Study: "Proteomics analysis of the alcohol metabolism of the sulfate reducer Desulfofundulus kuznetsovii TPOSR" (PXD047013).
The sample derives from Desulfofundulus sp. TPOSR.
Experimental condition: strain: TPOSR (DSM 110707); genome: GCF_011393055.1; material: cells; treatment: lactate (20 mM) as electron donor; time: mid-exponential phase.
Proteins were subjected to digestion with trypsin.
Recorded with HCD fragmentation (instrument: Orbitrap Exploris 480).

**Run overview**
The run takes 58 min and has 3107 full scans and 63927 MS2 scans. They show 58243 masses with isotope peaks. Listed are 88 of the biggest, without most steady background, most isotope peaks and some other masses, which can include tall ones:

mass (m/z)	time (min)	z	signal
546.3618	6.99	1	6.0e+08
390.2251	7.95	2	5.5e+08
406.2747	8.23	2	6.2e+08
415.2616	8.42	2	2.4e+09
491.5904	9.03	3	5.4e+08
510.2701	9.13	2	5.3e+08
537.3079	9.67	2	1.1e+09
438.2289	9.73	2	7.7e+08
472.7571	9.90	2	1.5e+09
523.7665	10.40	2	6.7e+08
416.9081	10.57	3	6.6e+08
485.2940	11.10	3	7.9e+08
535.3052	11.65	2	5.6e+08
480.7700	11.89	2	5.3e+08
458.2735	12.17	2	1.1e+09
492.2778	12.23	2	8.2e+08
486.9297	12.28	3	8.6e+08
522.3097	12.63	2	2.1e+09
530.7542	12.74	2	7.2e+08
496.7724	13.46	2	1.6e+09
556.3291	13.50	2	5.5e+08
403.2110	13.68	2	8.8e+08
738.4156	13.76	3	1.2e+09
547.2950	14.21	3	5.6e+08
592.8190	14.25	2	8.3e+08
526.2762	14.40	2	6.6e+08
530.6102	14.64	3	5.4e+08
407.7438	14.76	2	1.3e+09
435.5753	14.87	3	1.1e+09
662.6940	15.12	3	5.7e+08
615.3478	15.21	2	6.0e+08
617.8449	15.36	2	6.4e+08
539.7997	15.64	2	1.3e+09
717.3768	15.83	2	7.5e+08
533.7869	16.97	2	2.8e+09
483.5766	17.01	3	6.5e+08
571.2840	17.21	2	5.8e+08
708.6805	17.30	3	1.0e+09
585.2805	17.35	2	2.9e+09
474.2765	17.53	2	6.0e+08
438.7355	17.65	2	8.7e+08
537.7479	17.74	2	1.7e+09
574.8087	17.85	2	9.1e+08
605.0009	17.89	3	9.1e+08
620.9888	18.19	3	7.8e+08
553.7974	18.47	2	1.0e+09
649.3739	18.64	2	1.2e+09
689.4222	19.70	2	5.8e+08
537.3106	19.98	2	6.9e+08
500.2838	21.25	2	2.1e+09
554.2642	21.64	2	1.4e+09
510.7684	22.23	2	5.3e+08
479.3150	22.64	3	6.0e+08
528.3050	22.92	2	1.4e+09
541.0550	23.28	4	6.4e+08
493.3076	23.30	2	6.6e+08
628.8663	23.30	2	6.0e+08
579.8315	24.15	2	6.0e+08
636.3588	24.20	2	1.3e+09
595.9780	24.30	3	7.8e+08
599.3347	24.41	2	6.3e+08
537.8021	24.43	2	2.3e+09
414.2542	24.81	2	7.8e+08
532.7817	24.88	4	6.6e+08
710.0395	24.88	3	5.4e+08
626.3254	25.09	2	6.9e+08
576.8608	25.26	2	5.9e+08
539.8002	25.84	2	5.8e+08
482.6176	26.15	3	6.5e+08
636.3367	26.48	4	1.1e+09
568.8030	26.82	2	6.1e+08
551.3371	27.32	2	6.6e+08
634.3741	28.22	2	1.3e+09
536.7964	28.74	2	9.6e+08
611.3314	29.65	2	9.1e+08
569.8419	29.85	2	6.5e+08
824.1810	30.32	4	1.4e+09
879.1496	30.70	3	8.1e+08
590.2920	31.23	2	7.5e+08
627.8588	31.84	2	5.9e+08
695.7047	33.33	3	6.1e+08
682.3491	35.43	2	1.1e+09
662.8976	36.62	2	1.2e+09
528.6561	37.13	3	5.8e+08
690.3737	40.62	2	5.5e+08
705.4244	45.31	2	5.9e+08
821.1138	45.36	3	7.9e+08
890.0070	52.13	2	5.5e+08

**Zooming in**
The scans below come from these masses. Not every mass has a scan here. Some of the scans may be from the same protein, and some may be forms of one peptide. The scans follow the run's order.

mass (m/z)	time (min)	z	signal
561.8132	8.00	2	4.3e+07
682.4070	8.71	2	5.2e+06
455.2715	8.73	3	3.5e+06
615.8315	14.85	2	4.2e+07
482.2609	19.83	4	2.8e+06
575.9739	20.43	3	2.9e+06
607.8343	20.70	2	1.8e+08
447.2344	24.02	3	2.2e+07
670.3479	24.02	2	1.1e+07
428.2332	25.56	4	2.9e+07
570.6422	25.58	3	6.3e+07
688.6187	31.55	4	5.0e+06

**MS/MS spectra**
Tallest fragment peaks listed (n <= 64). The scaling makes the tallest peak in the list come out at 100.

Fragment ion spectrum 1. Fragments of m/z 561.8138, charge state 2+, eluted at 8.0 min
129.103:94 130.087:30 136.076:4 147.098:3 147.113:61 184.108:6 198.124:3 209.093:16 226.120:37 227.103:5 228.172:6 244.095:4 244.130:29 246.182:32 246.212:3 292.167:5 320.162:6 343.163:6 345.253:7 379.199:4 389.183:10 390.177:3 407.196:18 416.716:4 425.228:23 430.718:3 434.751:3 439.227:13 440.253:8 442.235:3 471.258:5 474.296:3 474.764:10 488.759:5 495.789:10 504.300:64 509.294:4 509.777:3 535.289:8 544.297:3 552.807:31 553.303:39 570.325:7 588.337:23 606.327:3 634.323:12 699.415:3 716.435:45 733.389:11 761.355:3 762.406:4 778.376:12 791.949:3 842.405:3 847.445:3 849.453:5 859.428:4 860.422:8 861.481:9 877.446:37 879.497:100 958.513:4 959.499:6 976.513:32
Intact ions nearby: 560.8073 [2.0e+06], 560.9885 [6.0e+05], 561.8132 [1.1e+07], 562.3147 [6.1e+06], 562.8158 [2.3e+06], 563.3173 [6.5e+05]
Interpretation: DKYKNEVVK (prob. 0.99)
Assignments:
129.103 94 y1-H2O
130.087 30 y1-NH3
136.076 4 Imm-Y
147.098 3 unknown
147.113 61 y1
184.108 6 unknown
198.124 3 unknown
209.093 16 unknown
226.120 37 b2-H2O
227.103 5 b2-NH3
228.172 6 y2-H2O
244.095 4 int. NE
244.130 29 b2
246.182 32 y2
246.212 3 unknown
292.167 5 int. KY
320.162 6 unknown
343.163 6 int. NEV
345.253 7 y3
379.199 4 a3
389.183 10 b3-H2O
390.177 3 unknown
407.196 18 b3
416.716 4 unknown
425.228 23 unknown
430.718 3 b7-NH3++
434.751 3 unknown
439.227 13 b7++
440.253 8 y7++
442.235 3 int. NEVV
471.258 5 int. KNEV
474.296 3 y4
474.764 10 unknown
488.759 5 b8++
495.789 10 y8-NH3++
504.300 64 y8++
509.294 4 unknown
509.777 3 unknown
535.289 8 b4
544.297 3 unknown
552.807 31 p-H2O++
553.303 39 p-NH3++
570.325 7 y5-H2O
588.337 23 y5
606.327 3 unknown
634.323 12 unknown
699.415 3 y6-NH3
716.435 45 y6
733.389 11 unknown
761.355 3 b6-NH3
762.406 4 unknown
778.376 12 b6
791.949 3 unknown
842.405 3 unknown
847.445 3 unknown
849.453 5 a7
859.428 4 b7-H2O
860.422 8 b7-NH3
861.481 9 y7-H2O
877.446 37 b7
879.497 100 y7
958.513 4 b8-H2O
959.499 6 b8-NH3
976.513 32 b8

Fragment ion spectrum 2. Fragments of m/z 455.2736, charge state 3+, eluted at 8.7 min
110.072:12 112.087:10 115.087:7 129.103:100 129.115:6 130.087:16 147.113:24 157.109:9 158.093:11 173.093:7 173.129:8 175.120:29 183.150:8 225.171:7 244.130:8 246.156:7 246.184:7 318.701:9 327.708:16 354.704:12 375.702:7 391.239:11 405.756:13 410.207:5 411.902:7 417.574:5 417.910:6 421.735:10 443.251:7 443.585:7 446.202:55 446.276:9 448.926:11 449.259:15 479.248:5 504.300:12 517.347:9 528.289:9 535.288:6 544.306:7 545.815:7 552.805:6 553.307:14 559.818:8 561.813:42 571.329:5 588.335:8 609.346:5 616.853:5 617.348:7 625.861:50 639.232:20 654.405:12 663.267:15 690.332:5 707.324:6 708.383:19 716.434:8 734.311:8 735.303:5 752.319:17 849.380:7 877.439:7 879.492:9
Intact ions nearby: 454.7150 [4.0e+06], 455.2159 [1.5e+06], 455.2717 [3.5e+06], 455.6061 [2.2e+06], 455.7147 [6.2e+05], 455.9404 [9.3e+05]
Against scan 1, the neutral mass is about 241.19 Da heavier. Shared peaks include that scan's y1, y2, y5, y6, y7 and y8++. Moved by the same mass, divided by the ion's charge: scan 1's b7++ to 559.818 (b9++ here), b8++ to 609.346 (b10++ here).
Interpretation: LKDKYKNEVVK (prob. 0.99)
Assignments:
110.072 12 unknown
112.087 10 unknown
115.087 7 unknown
129.103 100 y1-H2O
129.115 6 unknown
130.087 16 y1-NH3
147.113 24 y1
157.109 9 unknown
158.093 11 unknown
173.093 7 unknown
173.129 8 y3++
175.120 29 unknown
183.150 8 unknown
225.171 7 unknown
244.130 8 unknown
246.156 7 unknown
246.184 7 y2
318.701 9 unknown
327.708 16 unknown
354.704 12 unknown
375.702 7 unknown
391.239 11 unknown
405.756 13 unknown
410.207 5 unknown
411.902 7 unknown
417.574 5 y10+++
417.910 6 y10+++ 13C
421.735 10 unknown
443.251 7 unknown
443.585 7 unknown
446.202 55 unknown
446.276 9 unknown
448.926 11 unknown
449.259 15 unknown
479.248 5 unknown
504.300 12 y8++
517.347 9 unknown
528.289 9 unknown
535.288 6 int. KDKY
544.306 7 unknown
545.815 7 unknown
552.805 6 y9-H2O++
553.307 14 y9-NH3++
559.818 8 b9++
561.813 42 y9++
571.329 5 unknown
588.335 8 y5
609.346 5 b10++
616.853 5 y10-H2O++
617.348 7 y10-NH3++
625.861 50 y10++
639.232 20 unknown
654.405 12 unknown
663.267 15 unknown
690.332 5 unknown
707.324 6 unknown
708.383 19 unknown
716.434 8 y6
734.311 8 unknown
735.303 5 unknown
752.319 17 unknown
849.380 7 unknown
877.439 7 unknown
879.492 9 y7

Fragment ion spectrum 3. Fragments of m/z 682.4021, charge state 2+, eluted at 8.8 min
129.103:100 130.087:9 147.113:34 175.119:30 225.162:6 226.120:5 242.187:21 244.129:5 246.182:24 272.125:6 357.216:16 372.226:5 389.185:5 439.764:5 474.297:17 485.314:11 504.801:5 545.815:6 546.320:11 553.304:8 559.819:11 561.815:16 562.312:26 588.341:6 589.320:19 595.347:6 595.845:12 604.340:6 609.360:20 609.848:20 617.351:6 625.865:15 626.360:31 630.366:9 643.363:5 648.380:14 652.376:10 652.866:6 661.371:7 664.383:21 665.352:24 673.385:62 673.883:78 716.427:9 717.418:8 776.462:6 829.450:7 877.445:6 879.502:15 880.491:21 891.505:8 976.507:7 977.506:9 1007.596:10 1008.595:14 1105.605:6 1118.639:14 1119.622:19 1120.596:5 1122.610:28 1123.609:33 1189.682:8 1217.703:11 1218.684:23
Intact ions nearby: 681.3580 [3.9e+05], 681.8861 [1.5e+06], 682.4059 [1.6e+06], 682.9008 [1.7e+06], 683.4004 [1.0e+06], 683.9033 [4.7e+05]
Same neutral mass as scan 2, in a different charge state and at about the same time. Recurring here: that scan's b10++, y1, y2, y5, y6, y7, y9++ and y10++.
Interpretation: LKDKYKNEVVK (prob. 0.99)
Assignments:
129.103 100 y1-H2O
130.087 9 y1-NH3
147.113 34 y1
175.119 30 unknown
225.162 6 b2-NH3
226.120 5 unknown
242.187 21 b2
244.129 5 int. KD
246.182 24 y2
272.125 6 unknown
357.216 16 b3
372.226 5 int. KDK
389.185 5 unknown
439.764 5 unknown
474.297 17 y4
485.314 11 b4
504.801 5 unknown
545.815 6 unknown
546.320 11 unknown
553.304 8 y9-NH3++
559.819 11 b9++
561.815 16 y9++
562.312 26 unknown
588.341 6 y5
589.320 19 unknown
595.347 6 unknown
595.845 12 unknown
604.340 6 unknown
609.360 20 b10++
609.848 20 unknown
617.351 6 y10-NH3++
625.865 15 y10++
626.360 31 unknown
630.366 9 b5-H2O
643.363 5 unknown
648.380 14 b5
652.376 10 unknown
652.866 6 unknown
661.371 7 unknown
664.383 21 unknown
665.352 24 unknown
673.385 62 unknown
673.883 78 p-NH3++
716.427 9 y6
717.418 8 unknown
776.462 6 b6
829.450 7 unknown
877.445 6 unknown
879.502 15 y7
880.491 21 unknown
891.505 8 unknown
976.507 7 unknown
977.506 9 unknown
1007.596 10 y8
1008.595 14 unknown
1105.605 6 y9-NH3
1118.639 14 b9
1119.622 19 unknown
1120.596 5 unknown
1122.610 28 y9
1123.609 33 y9 13C
1189.682 8 unknown
1217.703 11 b10
1218.684 23 unknown

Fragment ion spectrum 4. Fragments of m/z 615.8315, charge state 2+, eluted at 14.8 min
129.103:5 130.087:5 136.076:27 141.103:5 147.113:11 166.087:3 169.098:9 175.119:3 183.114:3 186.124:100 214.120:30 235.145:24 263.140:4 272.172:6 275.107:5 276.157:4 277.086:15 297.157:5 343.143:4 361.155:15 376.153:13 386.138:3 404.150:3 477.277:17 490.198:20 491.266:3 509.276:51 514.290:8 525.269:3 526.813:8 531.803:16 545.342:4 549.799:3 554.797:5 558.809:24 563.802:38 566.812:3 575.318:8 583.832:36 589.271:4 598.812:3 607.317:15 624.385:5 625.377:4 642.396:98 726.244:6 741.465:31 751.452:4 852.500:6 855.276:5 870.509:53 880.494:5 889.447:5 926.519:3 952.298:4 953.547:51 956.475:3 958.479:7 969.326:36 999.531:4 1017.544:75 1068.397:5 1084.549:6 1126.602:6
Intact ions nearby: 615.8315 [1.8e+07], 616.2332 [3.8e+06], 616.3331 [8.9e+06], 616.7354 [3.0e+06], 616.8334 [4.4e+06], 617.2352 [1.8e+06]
Interpretation: NVM[Oxidation]EVPRLEK (prob. 0.99)
Assignments:
129.103 5 y1-H2O
130.087 5 y1-NH3
136.076 27 unknown
141.103 5 unknown
147.113 11 y1
166.087 3 unknown
169.098 9 unknown
175.119 3 unknown
183.114 3 unknown
186.124 100 a2
214.120 30 b2
235.145 24 unknown
263.140 4 unknown
272.172 6 unknown
275.107 5 unknown
276.157 4 y2
277.086 15 int. M[Oxidation]E
297.157 5 b3-CH4SO
343.143 4 b3-H2O
361.155 15 b3
376.153 13 int. VM[Oxidation]E
386.138 3 unknown
404.150 3 unknown
477.277 17 y8-CH4SO++
490.198 20 b4
491.266 3 unknown
509.276 51 y8++
514.290 8 unknown
525.269 3 b5-CH4SO
526.813 8 y9-CH4SO++
531.803 16 unknown
545.342 4 y4
549.799 3 y9-H2O++
554.797 5 unknown
558.809 24 y9++
563.802 38 unknown
566.812 3 unknown
575.318 8 unknown
583.832 36 p-CH4SO++
589.271 4 b5
598.812 3 unknown
607.317 15 p-NH3++
624.385 5 y5-H2O
625.377 4 unknown
642.396 98 y5
726.244 6 unknown
741.465 31 y6
751.452 4 unknown
852.500 6 y7-H2O
855.276 5 unknown
870.509 53 y7
880.494 5 unknown
889.447 5 unknown
926.519 3 unknown
952.298 4 unknown
953.547 51 y8-CH4SO
956.475 3 unknown
958.479 7 unknown
969.326 36 unknown
999.531 4 y8-H2O
1017.544 75 y8
1068.397 5 unknown
1084.549 6 b9
1126.602 6 unknown

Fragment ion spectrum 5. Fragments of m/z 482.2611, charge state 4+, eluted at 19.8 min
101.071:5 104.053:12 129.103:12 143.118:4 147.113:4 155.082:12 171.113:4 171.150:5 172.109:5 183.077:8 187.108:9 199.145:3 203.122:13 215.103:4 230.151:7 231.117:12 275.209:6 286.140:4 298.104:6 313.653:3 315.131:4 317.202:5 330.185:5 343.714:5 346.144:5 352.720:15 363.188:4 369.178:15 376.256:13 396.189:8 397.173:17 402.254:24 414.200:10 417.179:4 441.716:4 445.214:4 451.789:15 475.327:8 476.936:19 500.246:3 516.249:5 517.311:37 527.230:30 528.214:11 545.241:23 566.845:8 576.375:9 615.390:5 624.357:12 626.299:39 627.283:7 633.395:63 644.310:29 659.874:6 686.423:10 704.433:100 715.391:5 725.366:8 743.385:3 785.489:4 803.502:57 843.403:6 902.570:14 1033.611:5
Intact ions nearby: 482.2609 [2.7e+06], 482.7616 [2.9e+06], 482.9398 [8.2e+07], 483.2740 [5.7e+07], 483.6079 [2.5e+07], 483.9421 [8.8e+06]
Interpretation: LEKVVINMGVGEATHNSK (prob. 0.55)
Assignments:
101.071 5 unknown
104.053 12 Imm-M
129.103 12 y1-H2O
143.118 4 unknown
147.113 4 y1
155.082 12 unknown
171.113 4 unknown
171.150 5 unknown
172.109 5 unknown
183.077 8 unknown
187.108 9 unknown
199.145 3 unknown
203.122 13 unknown
215.103 4 unknown
230.151 7 unknown
231.117 12 unknown
275.209 6 unknown
286.140 4 unknown
298.104 6 unknown
313.653 3 unknown
315.131 4 unknown
317.202 5 unknown
330.185 5 unknown
343.714 5 unknown
346.144 5 unknown
352.720 15 unknown
363.188 4 unknown
369.178 15 unknown
376.256 13 unknown
396.189 8 unknown
397.173 17 unknown
402.254 24 unknown
414.200 10 unknown
417.179 4 unknown
441.716 4 unknown
445.214 4 unknown
451.789 15 unknown
475.327 8 unknown
476.936 19 unknown
500.246 3 y10++
516.249 5 unknown
517.311 37 unknown
527.230 30 unknown
528.214 11 unknown
545.241 23 unknown
566.845 8 unknown
576.375 9 unknown
615.390 5 unknown
624.357 12 unknown
626.299 39 unknown
627.283 7 unknown
633.395 63 unknown
644.310 29 unknown
659.874 6 unknown
686.423 10 unknown
704.433 100 unknown
715.391 5 unknown
725.366 8 unknown
743.385 3 unknown
785.489 4 unknown
803.502 57 unknown
843.403 6 y8
902.570 14 unknown
1033.611 5 unknown
Probably co-isolated: QADVMVVAGTVTKK (3+), giving y2 275.209, b3 315.131, y3 376.256, b4 414.200, y4 475.327, b5 545.241, y5 576.375, y6 633.395, b6 644.310, y7 704.433, y8 803.502, y9 902.570, y10 1033.611

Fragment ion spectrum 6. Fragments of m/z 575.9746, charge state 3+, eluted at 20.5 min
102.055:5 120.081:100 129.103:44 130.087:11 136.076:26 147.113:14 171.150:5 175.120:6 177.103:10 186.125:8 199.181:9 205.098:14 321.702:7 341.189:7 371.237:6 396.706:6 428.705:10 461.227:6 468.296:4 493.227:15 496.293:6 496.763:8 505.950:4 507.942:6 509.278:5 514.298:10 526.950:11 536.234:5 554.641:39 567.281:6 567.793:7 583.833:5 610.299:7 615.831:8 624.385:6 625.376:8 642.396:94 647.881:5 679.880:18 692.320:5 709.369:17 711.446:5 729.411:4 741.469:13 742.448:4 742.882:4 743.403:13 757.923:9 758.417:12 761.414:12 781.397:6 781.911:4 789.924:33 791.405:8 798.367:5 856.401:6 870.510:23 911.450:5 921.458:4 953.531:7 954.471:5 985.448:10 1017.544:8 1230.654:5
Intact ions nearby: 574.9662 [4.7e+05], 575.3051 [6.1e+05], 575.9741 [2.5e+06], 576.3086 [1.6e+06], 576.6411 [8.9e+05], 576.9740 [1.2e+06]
Against scan 4, the neutral mass is about 495.25 Da heavier. Shared peaks include that scan's y1, y5, y6, y7, y8 and y8++. Shifted by that mass: that scan's b2 to 709.369 (b6 here), b3 to 856.401 (b7 here), b4 to 985.448 (b8 here).
Interpretation: FGYKNVM[Oxidation]EVPRLEK (prob. 0.99)
Assignments:
102.055 5 Imm-E
120.081 100 Imm-F
129.103 44 y1-H2O
130.087 11 y1-NH3
136.076 26 Imm-Y
147.113 14 y1
171.150 5 unknown
175.120 6 unknown
177.103 10 a2
186.125 8 unknown
199.181 9 unknown
205.098 14 b2
321.702 7 y5++
341.189 7 unknown
371.237 6 y6++
396.706 6 unknown
428.705 10 b7++
461.227 6 unknown
468.296 4 unknown
493.227 15 b8++
496.293 6 int. PRLE
496.763 8 unknown
505.950 4 unknown
507.942 6 y12+++
509.278 5 y8++
514.298 10 unknown
526.950 11 y13+++
536.234 5 unknown
554.641 39 p-CH4SO+++
567.281 6 unknown
567.793 7 unknown
583.833 5 y10-CH4SO++
610.299 7 b5
615.831 8 y10++
624.385 6 y5-H2O
625.376 8 y5-NH3
642.396 94 y5
647.881 5 y11-CH4SO++
679.880 18 y11++
692.320 5 unknown
709.369 17 b6
711.446 5 unknown
729.411 4 y12-CH4SO++
741.469 13 y6
742.448 4 unknown
742.882 4 unknown
743.403 13 unknown
757.923 9 y13-CH4SO++
758.417 12 unknown
761.414 12 y12++
781.397 6 b13-H2O++
781.911 4 unknown
789.924 33 y13++
791.405 8 unknown
798.367 5 unknown
856.401 6 b7
870.510 23 y7
911.450 5 unknown
921.458 4 unknown
953.531 7 unknown
954.471 5 unknown
985.448 10 b8
1017.544 8 y8
1230.654 5 y10

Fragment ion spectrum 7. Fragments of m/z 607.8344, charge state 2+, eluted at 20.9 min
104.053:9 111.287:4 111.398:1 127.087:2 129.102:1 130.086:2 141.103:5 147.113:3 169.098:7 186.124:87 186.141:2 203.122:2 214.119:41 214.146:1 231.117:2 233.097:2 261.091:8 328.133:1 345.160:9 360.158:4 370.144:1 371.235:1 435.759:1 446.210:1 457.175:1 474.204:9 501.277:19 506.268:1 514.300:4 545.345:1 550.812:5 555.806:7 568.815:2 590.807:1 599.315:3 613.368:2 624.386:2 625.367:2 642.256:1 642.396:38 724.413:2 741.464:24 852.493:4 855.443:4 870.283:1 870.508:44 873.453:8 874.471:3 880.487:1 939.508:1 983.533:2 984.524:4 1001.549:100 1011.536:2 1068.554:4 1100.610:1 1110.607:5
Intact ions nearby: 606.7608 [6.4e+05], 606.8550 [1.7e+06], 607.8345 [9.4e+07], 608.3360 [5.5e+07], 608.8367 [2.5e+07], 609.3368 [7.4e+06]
Against scan 4, this peptide measures about 15.99 Da lighter. Recurring here: that scan's b2, y1, y4, y5, y6 and y7. Shifted by that mass, divided by the ion's charge: scan 4's b3 to 345.160, b4 to 474.204, b9 to 1068.554, y8 to 1001.549, y8++ to 501.277.
Interpretation: NVMEVPRLEK (prob. 0.99)
Assignments:
104.053 9 Imm-M
111.287 4 unknown
111.398 1 unknown
127.087 2 unknown
129.102 1 y1-H2O
130.086 2 y1-NH3
141.103 5 unknown
147.113 3 y1
169.098 7 unknown
186.124 87 a2
186.141 2 unknown
203.122 2 int. VM-CO
214.119 41 b2
214.146 1 unknown
231.117 2 int. VM
233.097 2 int. ME-CO
261.091 8 int. ME
328.133 1 b3-NH3
345.160 9 b3
360.158 4 int. VME
370.144 1 unknown
371.235 1 y6++
435.759 1 y7++
446.210 1 a4
457.175 1 b4-NH3
474.204 9 b4
501.277 19 y8++
506.268 1 unknown
514.300 4 unknown
545.345 1 y4
550.812 5 y9++
555.806 7 unknown
568.815 2 unknown
590.807 1 unknown
599.315 3 p-NH3++
613.368 2 unknown
624.386 2 y5-H2O
625.367 2 y5-NH3
642.256 1 unknown
642.396 38 y5
724.413 2 unknown
741.464 24 y6
852.493 4 y7-H2O
855.443 4 unknown
870.283 1 unknown
870.508 44 y7
873.453 8 unknown
874.471 3 unknown
880.487 1 unknown
939.508 1 b8
983.533 2 y8-H2O
984.524 4 y8-NH3
1001.549 100 y8
1011.536 2 unknown
1068.554 4 b9
1100.610 1 y9
1110.607 5 unknown

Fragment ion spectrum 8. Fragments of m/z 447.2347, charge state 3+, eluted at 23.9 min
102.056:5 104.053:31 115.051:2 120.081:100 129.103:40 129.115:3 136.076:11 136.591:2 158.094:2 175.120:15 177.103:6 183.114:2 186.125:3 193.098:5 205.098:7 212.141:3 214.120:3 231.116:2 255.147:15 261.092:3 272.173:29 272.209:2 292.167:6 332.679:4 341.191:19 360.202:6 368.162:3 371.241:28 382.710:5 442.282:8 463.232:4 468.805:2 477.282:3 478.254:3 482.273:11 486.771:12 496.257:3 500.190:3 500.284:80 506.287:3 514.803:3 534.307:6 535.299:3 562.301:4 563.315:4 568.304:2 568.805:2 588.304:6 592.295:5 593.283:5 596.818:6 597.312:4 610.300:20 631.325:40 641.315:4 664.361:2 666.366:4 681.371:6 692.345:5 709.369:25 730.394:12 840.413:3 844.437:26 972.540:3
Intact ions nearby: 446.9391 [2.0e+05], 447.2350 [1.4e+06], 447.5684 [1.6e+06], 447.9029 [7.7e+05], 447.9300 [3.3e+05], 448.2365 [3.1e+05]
Against scan 6, the neutral mass is about 386.22 Da lighter. Recurring here: that scan's b2, b5 and b6. Shifted by that mass, divided by the ion's charge: scan 6's y8 to 631.325 (y5 here), y10 to 844.437 (y7 here), y11++ to 486.771 (y8++ here), y12++ to 568.304 (y9++ here), y13++ to 596.818 (y10++ here).
Interpretation: FGYKNVMEVPR (prob. 0.99)
Assignments:
102.056 5 Imm-E
104.053 31 Imm-M
115.051 2 unknown
120.081 100 Imm-F
129.103 40 unknown
129.115 3 Imm-R
136.076 11 Imm-Y
136.591 2 y2++
158.094 2 y1-NH3
175.120 15 y1
177.103 6 a2
183.114 2 unknown
186.125 3 y3++
193.098 5 unknown
205.098 7 b2
212.141 3 unknown
214.120 3 int. NV
231.116 2 int. VM
255.147 15 y2-NH3
261.092 3 int. ME
272.173 29 y2
272.209 2 unknown
292.167 6 int. YK
332.679 4 unknown
341.191 19 unknown
360.202 6 unknown
368.162 3 b3
371.241 28 y3
382.710 5 unknown
442.282 8 unknown
463.232 4 int. GYKN
468.805 2 unknown
477.282 3 unknown
478.254 3 unknown
482.273 11 y4-H2O
486.771 12 y8++
496.257 3 b4
500.190 3 unknown
500.284 80 y4
506.287 3 unknown
514.803 3 unknown
534.307 6 unknown
535.299 3 unknown
562.301 4 unknown
563.315 4 unknown
568.304 2 y9++
568.805 2 y9++ 13C
588.304 6 y10-NH3++
592.295 5 b5-H2O
593.283 5 unknown
596.818 6 y10++
597.312 4 unknown
610.300 20 b5
631.325 40 y5
641.315 4 unknown
664.361 2 unknown
666.366 4 unknown
681.371 6 a6
692.345 5 b6-NH3
709.369 25 b6
730.394 12 y6
840.413 3 b7
844.437 26 y7
972.540 3 y8

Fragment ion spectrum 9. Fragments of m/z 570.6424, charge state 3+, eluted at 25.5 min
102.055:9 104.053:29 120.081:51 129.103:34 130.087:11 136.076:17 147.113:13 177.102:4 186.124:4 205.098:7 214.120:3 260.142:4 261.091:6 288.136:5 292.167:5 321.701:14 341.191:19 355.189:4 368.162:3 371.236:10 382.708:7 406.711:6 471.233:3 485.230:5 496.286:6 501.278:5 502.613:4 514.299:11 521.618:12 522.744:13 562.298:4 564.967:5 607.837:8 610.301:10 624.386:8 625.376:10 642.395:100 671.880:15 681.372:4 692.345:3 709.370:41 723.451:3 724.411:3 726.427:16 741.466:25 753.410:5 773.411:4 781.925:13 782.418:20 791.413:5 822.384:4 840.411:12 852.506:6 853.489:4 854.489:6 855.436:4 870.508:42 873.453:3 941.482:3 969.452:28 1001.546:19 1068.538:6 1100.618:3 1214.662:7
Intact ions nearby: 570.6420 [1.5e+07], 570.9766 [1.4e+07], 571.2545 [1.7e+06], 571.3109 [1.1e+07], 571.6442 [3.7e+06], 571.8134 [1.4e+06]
Relative to scan 6, the neutral mass is about 16.00 Da lighter. The peaks in common include scan 6's b5, b6, y1, y5, y5++, y6, y6++ and y7. Moved by the same mass, divided by the ion's charge: that scan's b7 to 840.411, b8 to 969.452, b8++ to 485.230, y8 to 1001.546, y8++ to 501.278.
Interpretation: FGYKNVMEVPRLEK (prob. 0.99)
Assignments:
102.055 9 Imm-E
104.053 29 Imm-M
120.081 51 Imm-F
129.103 34 y1-H2O
130.087 11 y1-NH3
136.076 17 Imm-Y
147.113 13 y1
177.102 4 a2
186.124 4 int. NV-CO
205.098 7 b2
214.120 3 int. NV
260.142 4 unknown
261.091 6 int. ME
288.136 5 unknown
292.167 5 int. YK
321.701 14 y5++
341.191 19 unknown
355.189 4 b6++
368.162 3 b3
371.236 10 y6++
382.708 7 unknown
406.711 6 unknown
471.233 3 unknown
485.230 5 b8++
496.286 6 int. PRLE
501.278 5 y8++
502.613 4 y12+++
514.299 11 unknown
521.618 12 y13+++
522.744 13 unknown
562.298 4 unknown
564.967 5 p-NH3+++
607.837 8 y10++
610.301 10 b5
624.386 8 y5-H2O
625.376 10 unknown
642.395 100 y5
671.880 15 y11++
681.372 4 a6
692.345 3 b6-NH3
709.370 41 b6
723.451 3 y6-H2O
724.411 3 unknown
726.427 16 unknown
741.466 25 y6
753.410 5 y12++
773.411 4 unknown
781.925 13 y13++
782.418 20 unknown
791.413 5 unknown
822.384 4 unknown
840.411 12 b7
852.506 6 unknown
853.489 4 y7-NH3
854.489 6 unknown
855.436 4 unknown
870.508 42 y7
873.453 3 unknown
941.482 3 unknown
969.452 28 b8
1001.546 19 y8
1068.538 6 unknown
1100.618 3 y9
1214.662 7 y10

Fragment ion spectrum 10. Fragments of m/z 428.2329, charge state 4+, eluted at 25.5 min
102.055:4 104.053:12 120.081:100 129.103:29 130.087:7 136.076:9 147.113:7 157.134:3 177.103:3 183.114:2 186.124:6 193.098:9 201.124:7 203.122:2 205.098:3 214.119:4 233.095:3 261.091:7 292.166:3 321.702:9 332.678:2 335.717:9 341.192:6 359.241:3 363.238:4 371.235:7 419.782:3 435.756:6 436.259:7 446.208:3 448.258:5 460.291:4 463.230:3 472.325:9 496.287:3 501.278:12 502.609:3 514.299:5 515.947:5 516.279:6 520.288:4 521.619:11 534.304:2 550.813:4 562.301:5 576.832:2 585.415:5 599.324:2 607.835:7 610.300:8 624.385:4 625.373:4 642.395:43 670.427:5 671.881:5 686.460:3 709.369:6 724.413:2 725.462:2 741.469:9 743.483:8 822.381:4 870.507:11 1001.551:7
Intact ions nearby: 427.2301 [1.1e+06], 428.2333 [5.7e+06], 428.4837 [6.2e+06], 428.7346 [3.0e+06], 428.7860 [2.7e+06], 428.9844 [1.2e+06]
The same neutral mass as scan 9, at another charge and at about the same time. The peaks in common include scan 9's y6++, y7, y8, y8++, y10++, y11++, y12+++ and y13+++.
Interpretation: FGYKNVMEVPRLEK (prob. 0.99)
Assignments:
102.055 4 Imm-E
104.053 12 Imm-M
120.081 100 Imm-F
129.103 29 y1-H2O
130.087 7 y1-NH3
136.076 9 Imm-Y
147.113 7 y1
157.134 3 unknown
177.103 3 a2
183.114 2 unknown
186.124 6 int. NV-CO
193.098 9 unknown
201.124 7 unknown
203.122 2 unknown
205.098 3 b2
214.119 4 int. NV
233.095 3 int. ME-CO
261.091 7 int. ME
292.166 3 int. YK
321.702 9 y5++
332.678 2 unknown
335.717 9 unknown
341.192 6 unknown
359.241 3 unknown
363.238 4 unknown
371.235 7 y6++
419.782 3 unknown
435.756 6 y7++
436.259 7 unknown
446.208 3 unknown
448.258 5 y11+++
460.291 4 unknown
463.230 3 int. GYKN
472.325 9 unknown
496.287 3 int. PRLE
501.278 12 y8++
502.609 3 y12+++
514.299 5 unknown
515.947 5 unknown
516.279 6 unknown
520.288 4 unknown
521.619 11 y13+++
534.304 2 unknown
550.813 4 y9++
562.301 5 unknown
576.832 2 unknown
585.415 5 unknown
599.324 2 y10-NH3++
607.835 7 y10++
610.300 8 b5
624.385 4 y5-H2O
625.373 4 y5-NH3
642.395 43 y5
670.427 5 unknown
671.881 5 y11++
686.460 3 unknown
709.369 6 b6
724.413 2 unknown
725.462 2 unknown
741.469 9 y6
743.483 8 unknown
822.381 4 unknown
870.507 11 y7
1001.551 7 y8
Probably co-isolated: LGTLILAR (2+), giving y3 359.241, y4 472.325, y6 686.460, y7 743.483

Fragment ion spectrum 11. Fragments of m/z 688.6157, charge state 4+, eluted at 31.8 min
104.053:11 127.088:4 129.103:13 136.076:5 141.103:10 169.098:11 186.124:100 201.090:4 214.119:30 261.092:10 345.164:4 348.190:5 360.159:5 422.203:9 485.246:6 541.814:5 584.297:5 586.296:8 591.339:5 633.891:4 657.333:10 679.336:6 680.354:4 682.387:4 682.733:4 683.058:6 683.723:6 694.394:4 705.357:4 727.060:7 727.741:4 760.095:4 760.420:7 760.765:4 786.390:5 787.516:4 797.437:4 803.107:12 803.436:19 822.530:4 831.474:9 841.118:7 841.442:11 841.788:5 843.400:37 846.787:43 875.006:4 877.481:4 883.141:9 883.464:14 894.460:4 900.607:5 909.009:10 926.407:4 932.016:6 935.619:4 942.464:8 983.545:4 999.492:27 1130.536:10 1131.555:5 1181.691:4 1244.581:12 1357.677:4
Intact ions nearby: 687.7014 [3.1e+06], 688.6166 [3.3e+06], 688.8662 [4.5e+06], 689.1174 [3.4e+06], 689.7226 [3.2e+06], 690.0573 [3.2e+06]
Interpretation: NVMEVPRLEKVVINMGVGEATHNSK (prob. 0.99)
Assignments:
104.053 11 Imm-M
127.088 4 unknown
129.103 13 y1-H2O
136.076 5 unknown
141.103 10 unknown
169.098 11 unknown
186.124 100 a2
201.090 4 int. EA
214.119 30 b2
261.092 10 int. ME
345.164 4 b3
348.190 5 y3
360.159 5 int. VME
422.203 9 y8++
485.246 6 y4
541.814 5 unknown
584.297 5 unknown
586.296 8 y5
591.339 5 unknown
633.891 4 unknown
657.333 10 y6
679.336 6 y13++
680.354 4 unknown
682.387 4 unknown
682.733 4 unknown
683.058 6 unknown
683.723 6 unknown
694.394 4 unknown
705.357 4 unknown
727.060 7 y20+++
727.741 4 unknown
760.095 4 y21+++
760.420 7 unknown
760.765 4 unknown
786.390 5 y7
787.516 4 unknown
797.437 4 unknown
803.107 12 y22+++
803.436 19 y22+++ 13C
822.530 4 unknown
831.474 9 unknown
841.118 7 unknown
841.442 11 unknown
841.788 5 unknown
843.400 37 y8
846.787 43 y23+++
875.006 4 unknown
877.481 4 unknown
883.141 9 unknown
883.464 14 unknown
894.460 4 unknown
900.607 5 unknown
909.009 10 unknown
926.407 4 unknown
932.016 6 unknown
935.619 4 unknown
942.464 8 y9
983.545 4 b18++
999.492 27 y10
1130.536 10 y11
1131.555 5 unknown
1181.691 4 unknown
1244.581 12 y12
1357.677 4 y13

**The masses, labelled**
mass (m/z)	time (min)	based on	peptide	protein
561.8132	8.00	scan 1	DKYKNEVVK	rplE
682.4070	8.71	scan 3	LKDKYKNEVVK	rplE
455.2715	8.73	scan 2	LKDKYKNEVVK	rplE
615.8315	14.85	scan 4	NVM[Oxidation]EVPRLEK	rplE
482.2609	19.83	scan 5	LEKVVINMGVGEATHNSK (uncertain)	rplE, if the peptide is right
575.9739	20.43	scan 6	FGYKNVM[Oxidation]EVPRLEK	rplE
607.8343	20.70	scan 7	NVMEVPRLEK	rplE
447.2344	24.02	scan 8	FGYKNVMEVPR	rplE
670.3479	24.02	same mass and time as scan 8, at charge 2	FGYKNVMEVPR	rplE
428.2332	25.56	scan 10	FGYKNVMEVPRLEK	rplE
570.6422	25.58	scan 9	FGYKNVMEVPRLEK	rplE
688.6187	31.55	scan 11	NVMEVPRLEKVVINMGVGEATHNSK	rplE

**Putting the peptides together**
- Scans 1, 2, 3, 4, 6, 7, 8, 9, 10 and 11: 6 peptides of Large ribosomal subunit protein uL5 (rplE, A0A1M6G908, Desulfofundulus thermosubterraneus). These scans cover residues 4-14 and 20-48 of its 180 residues. Scan 5 may belong here too.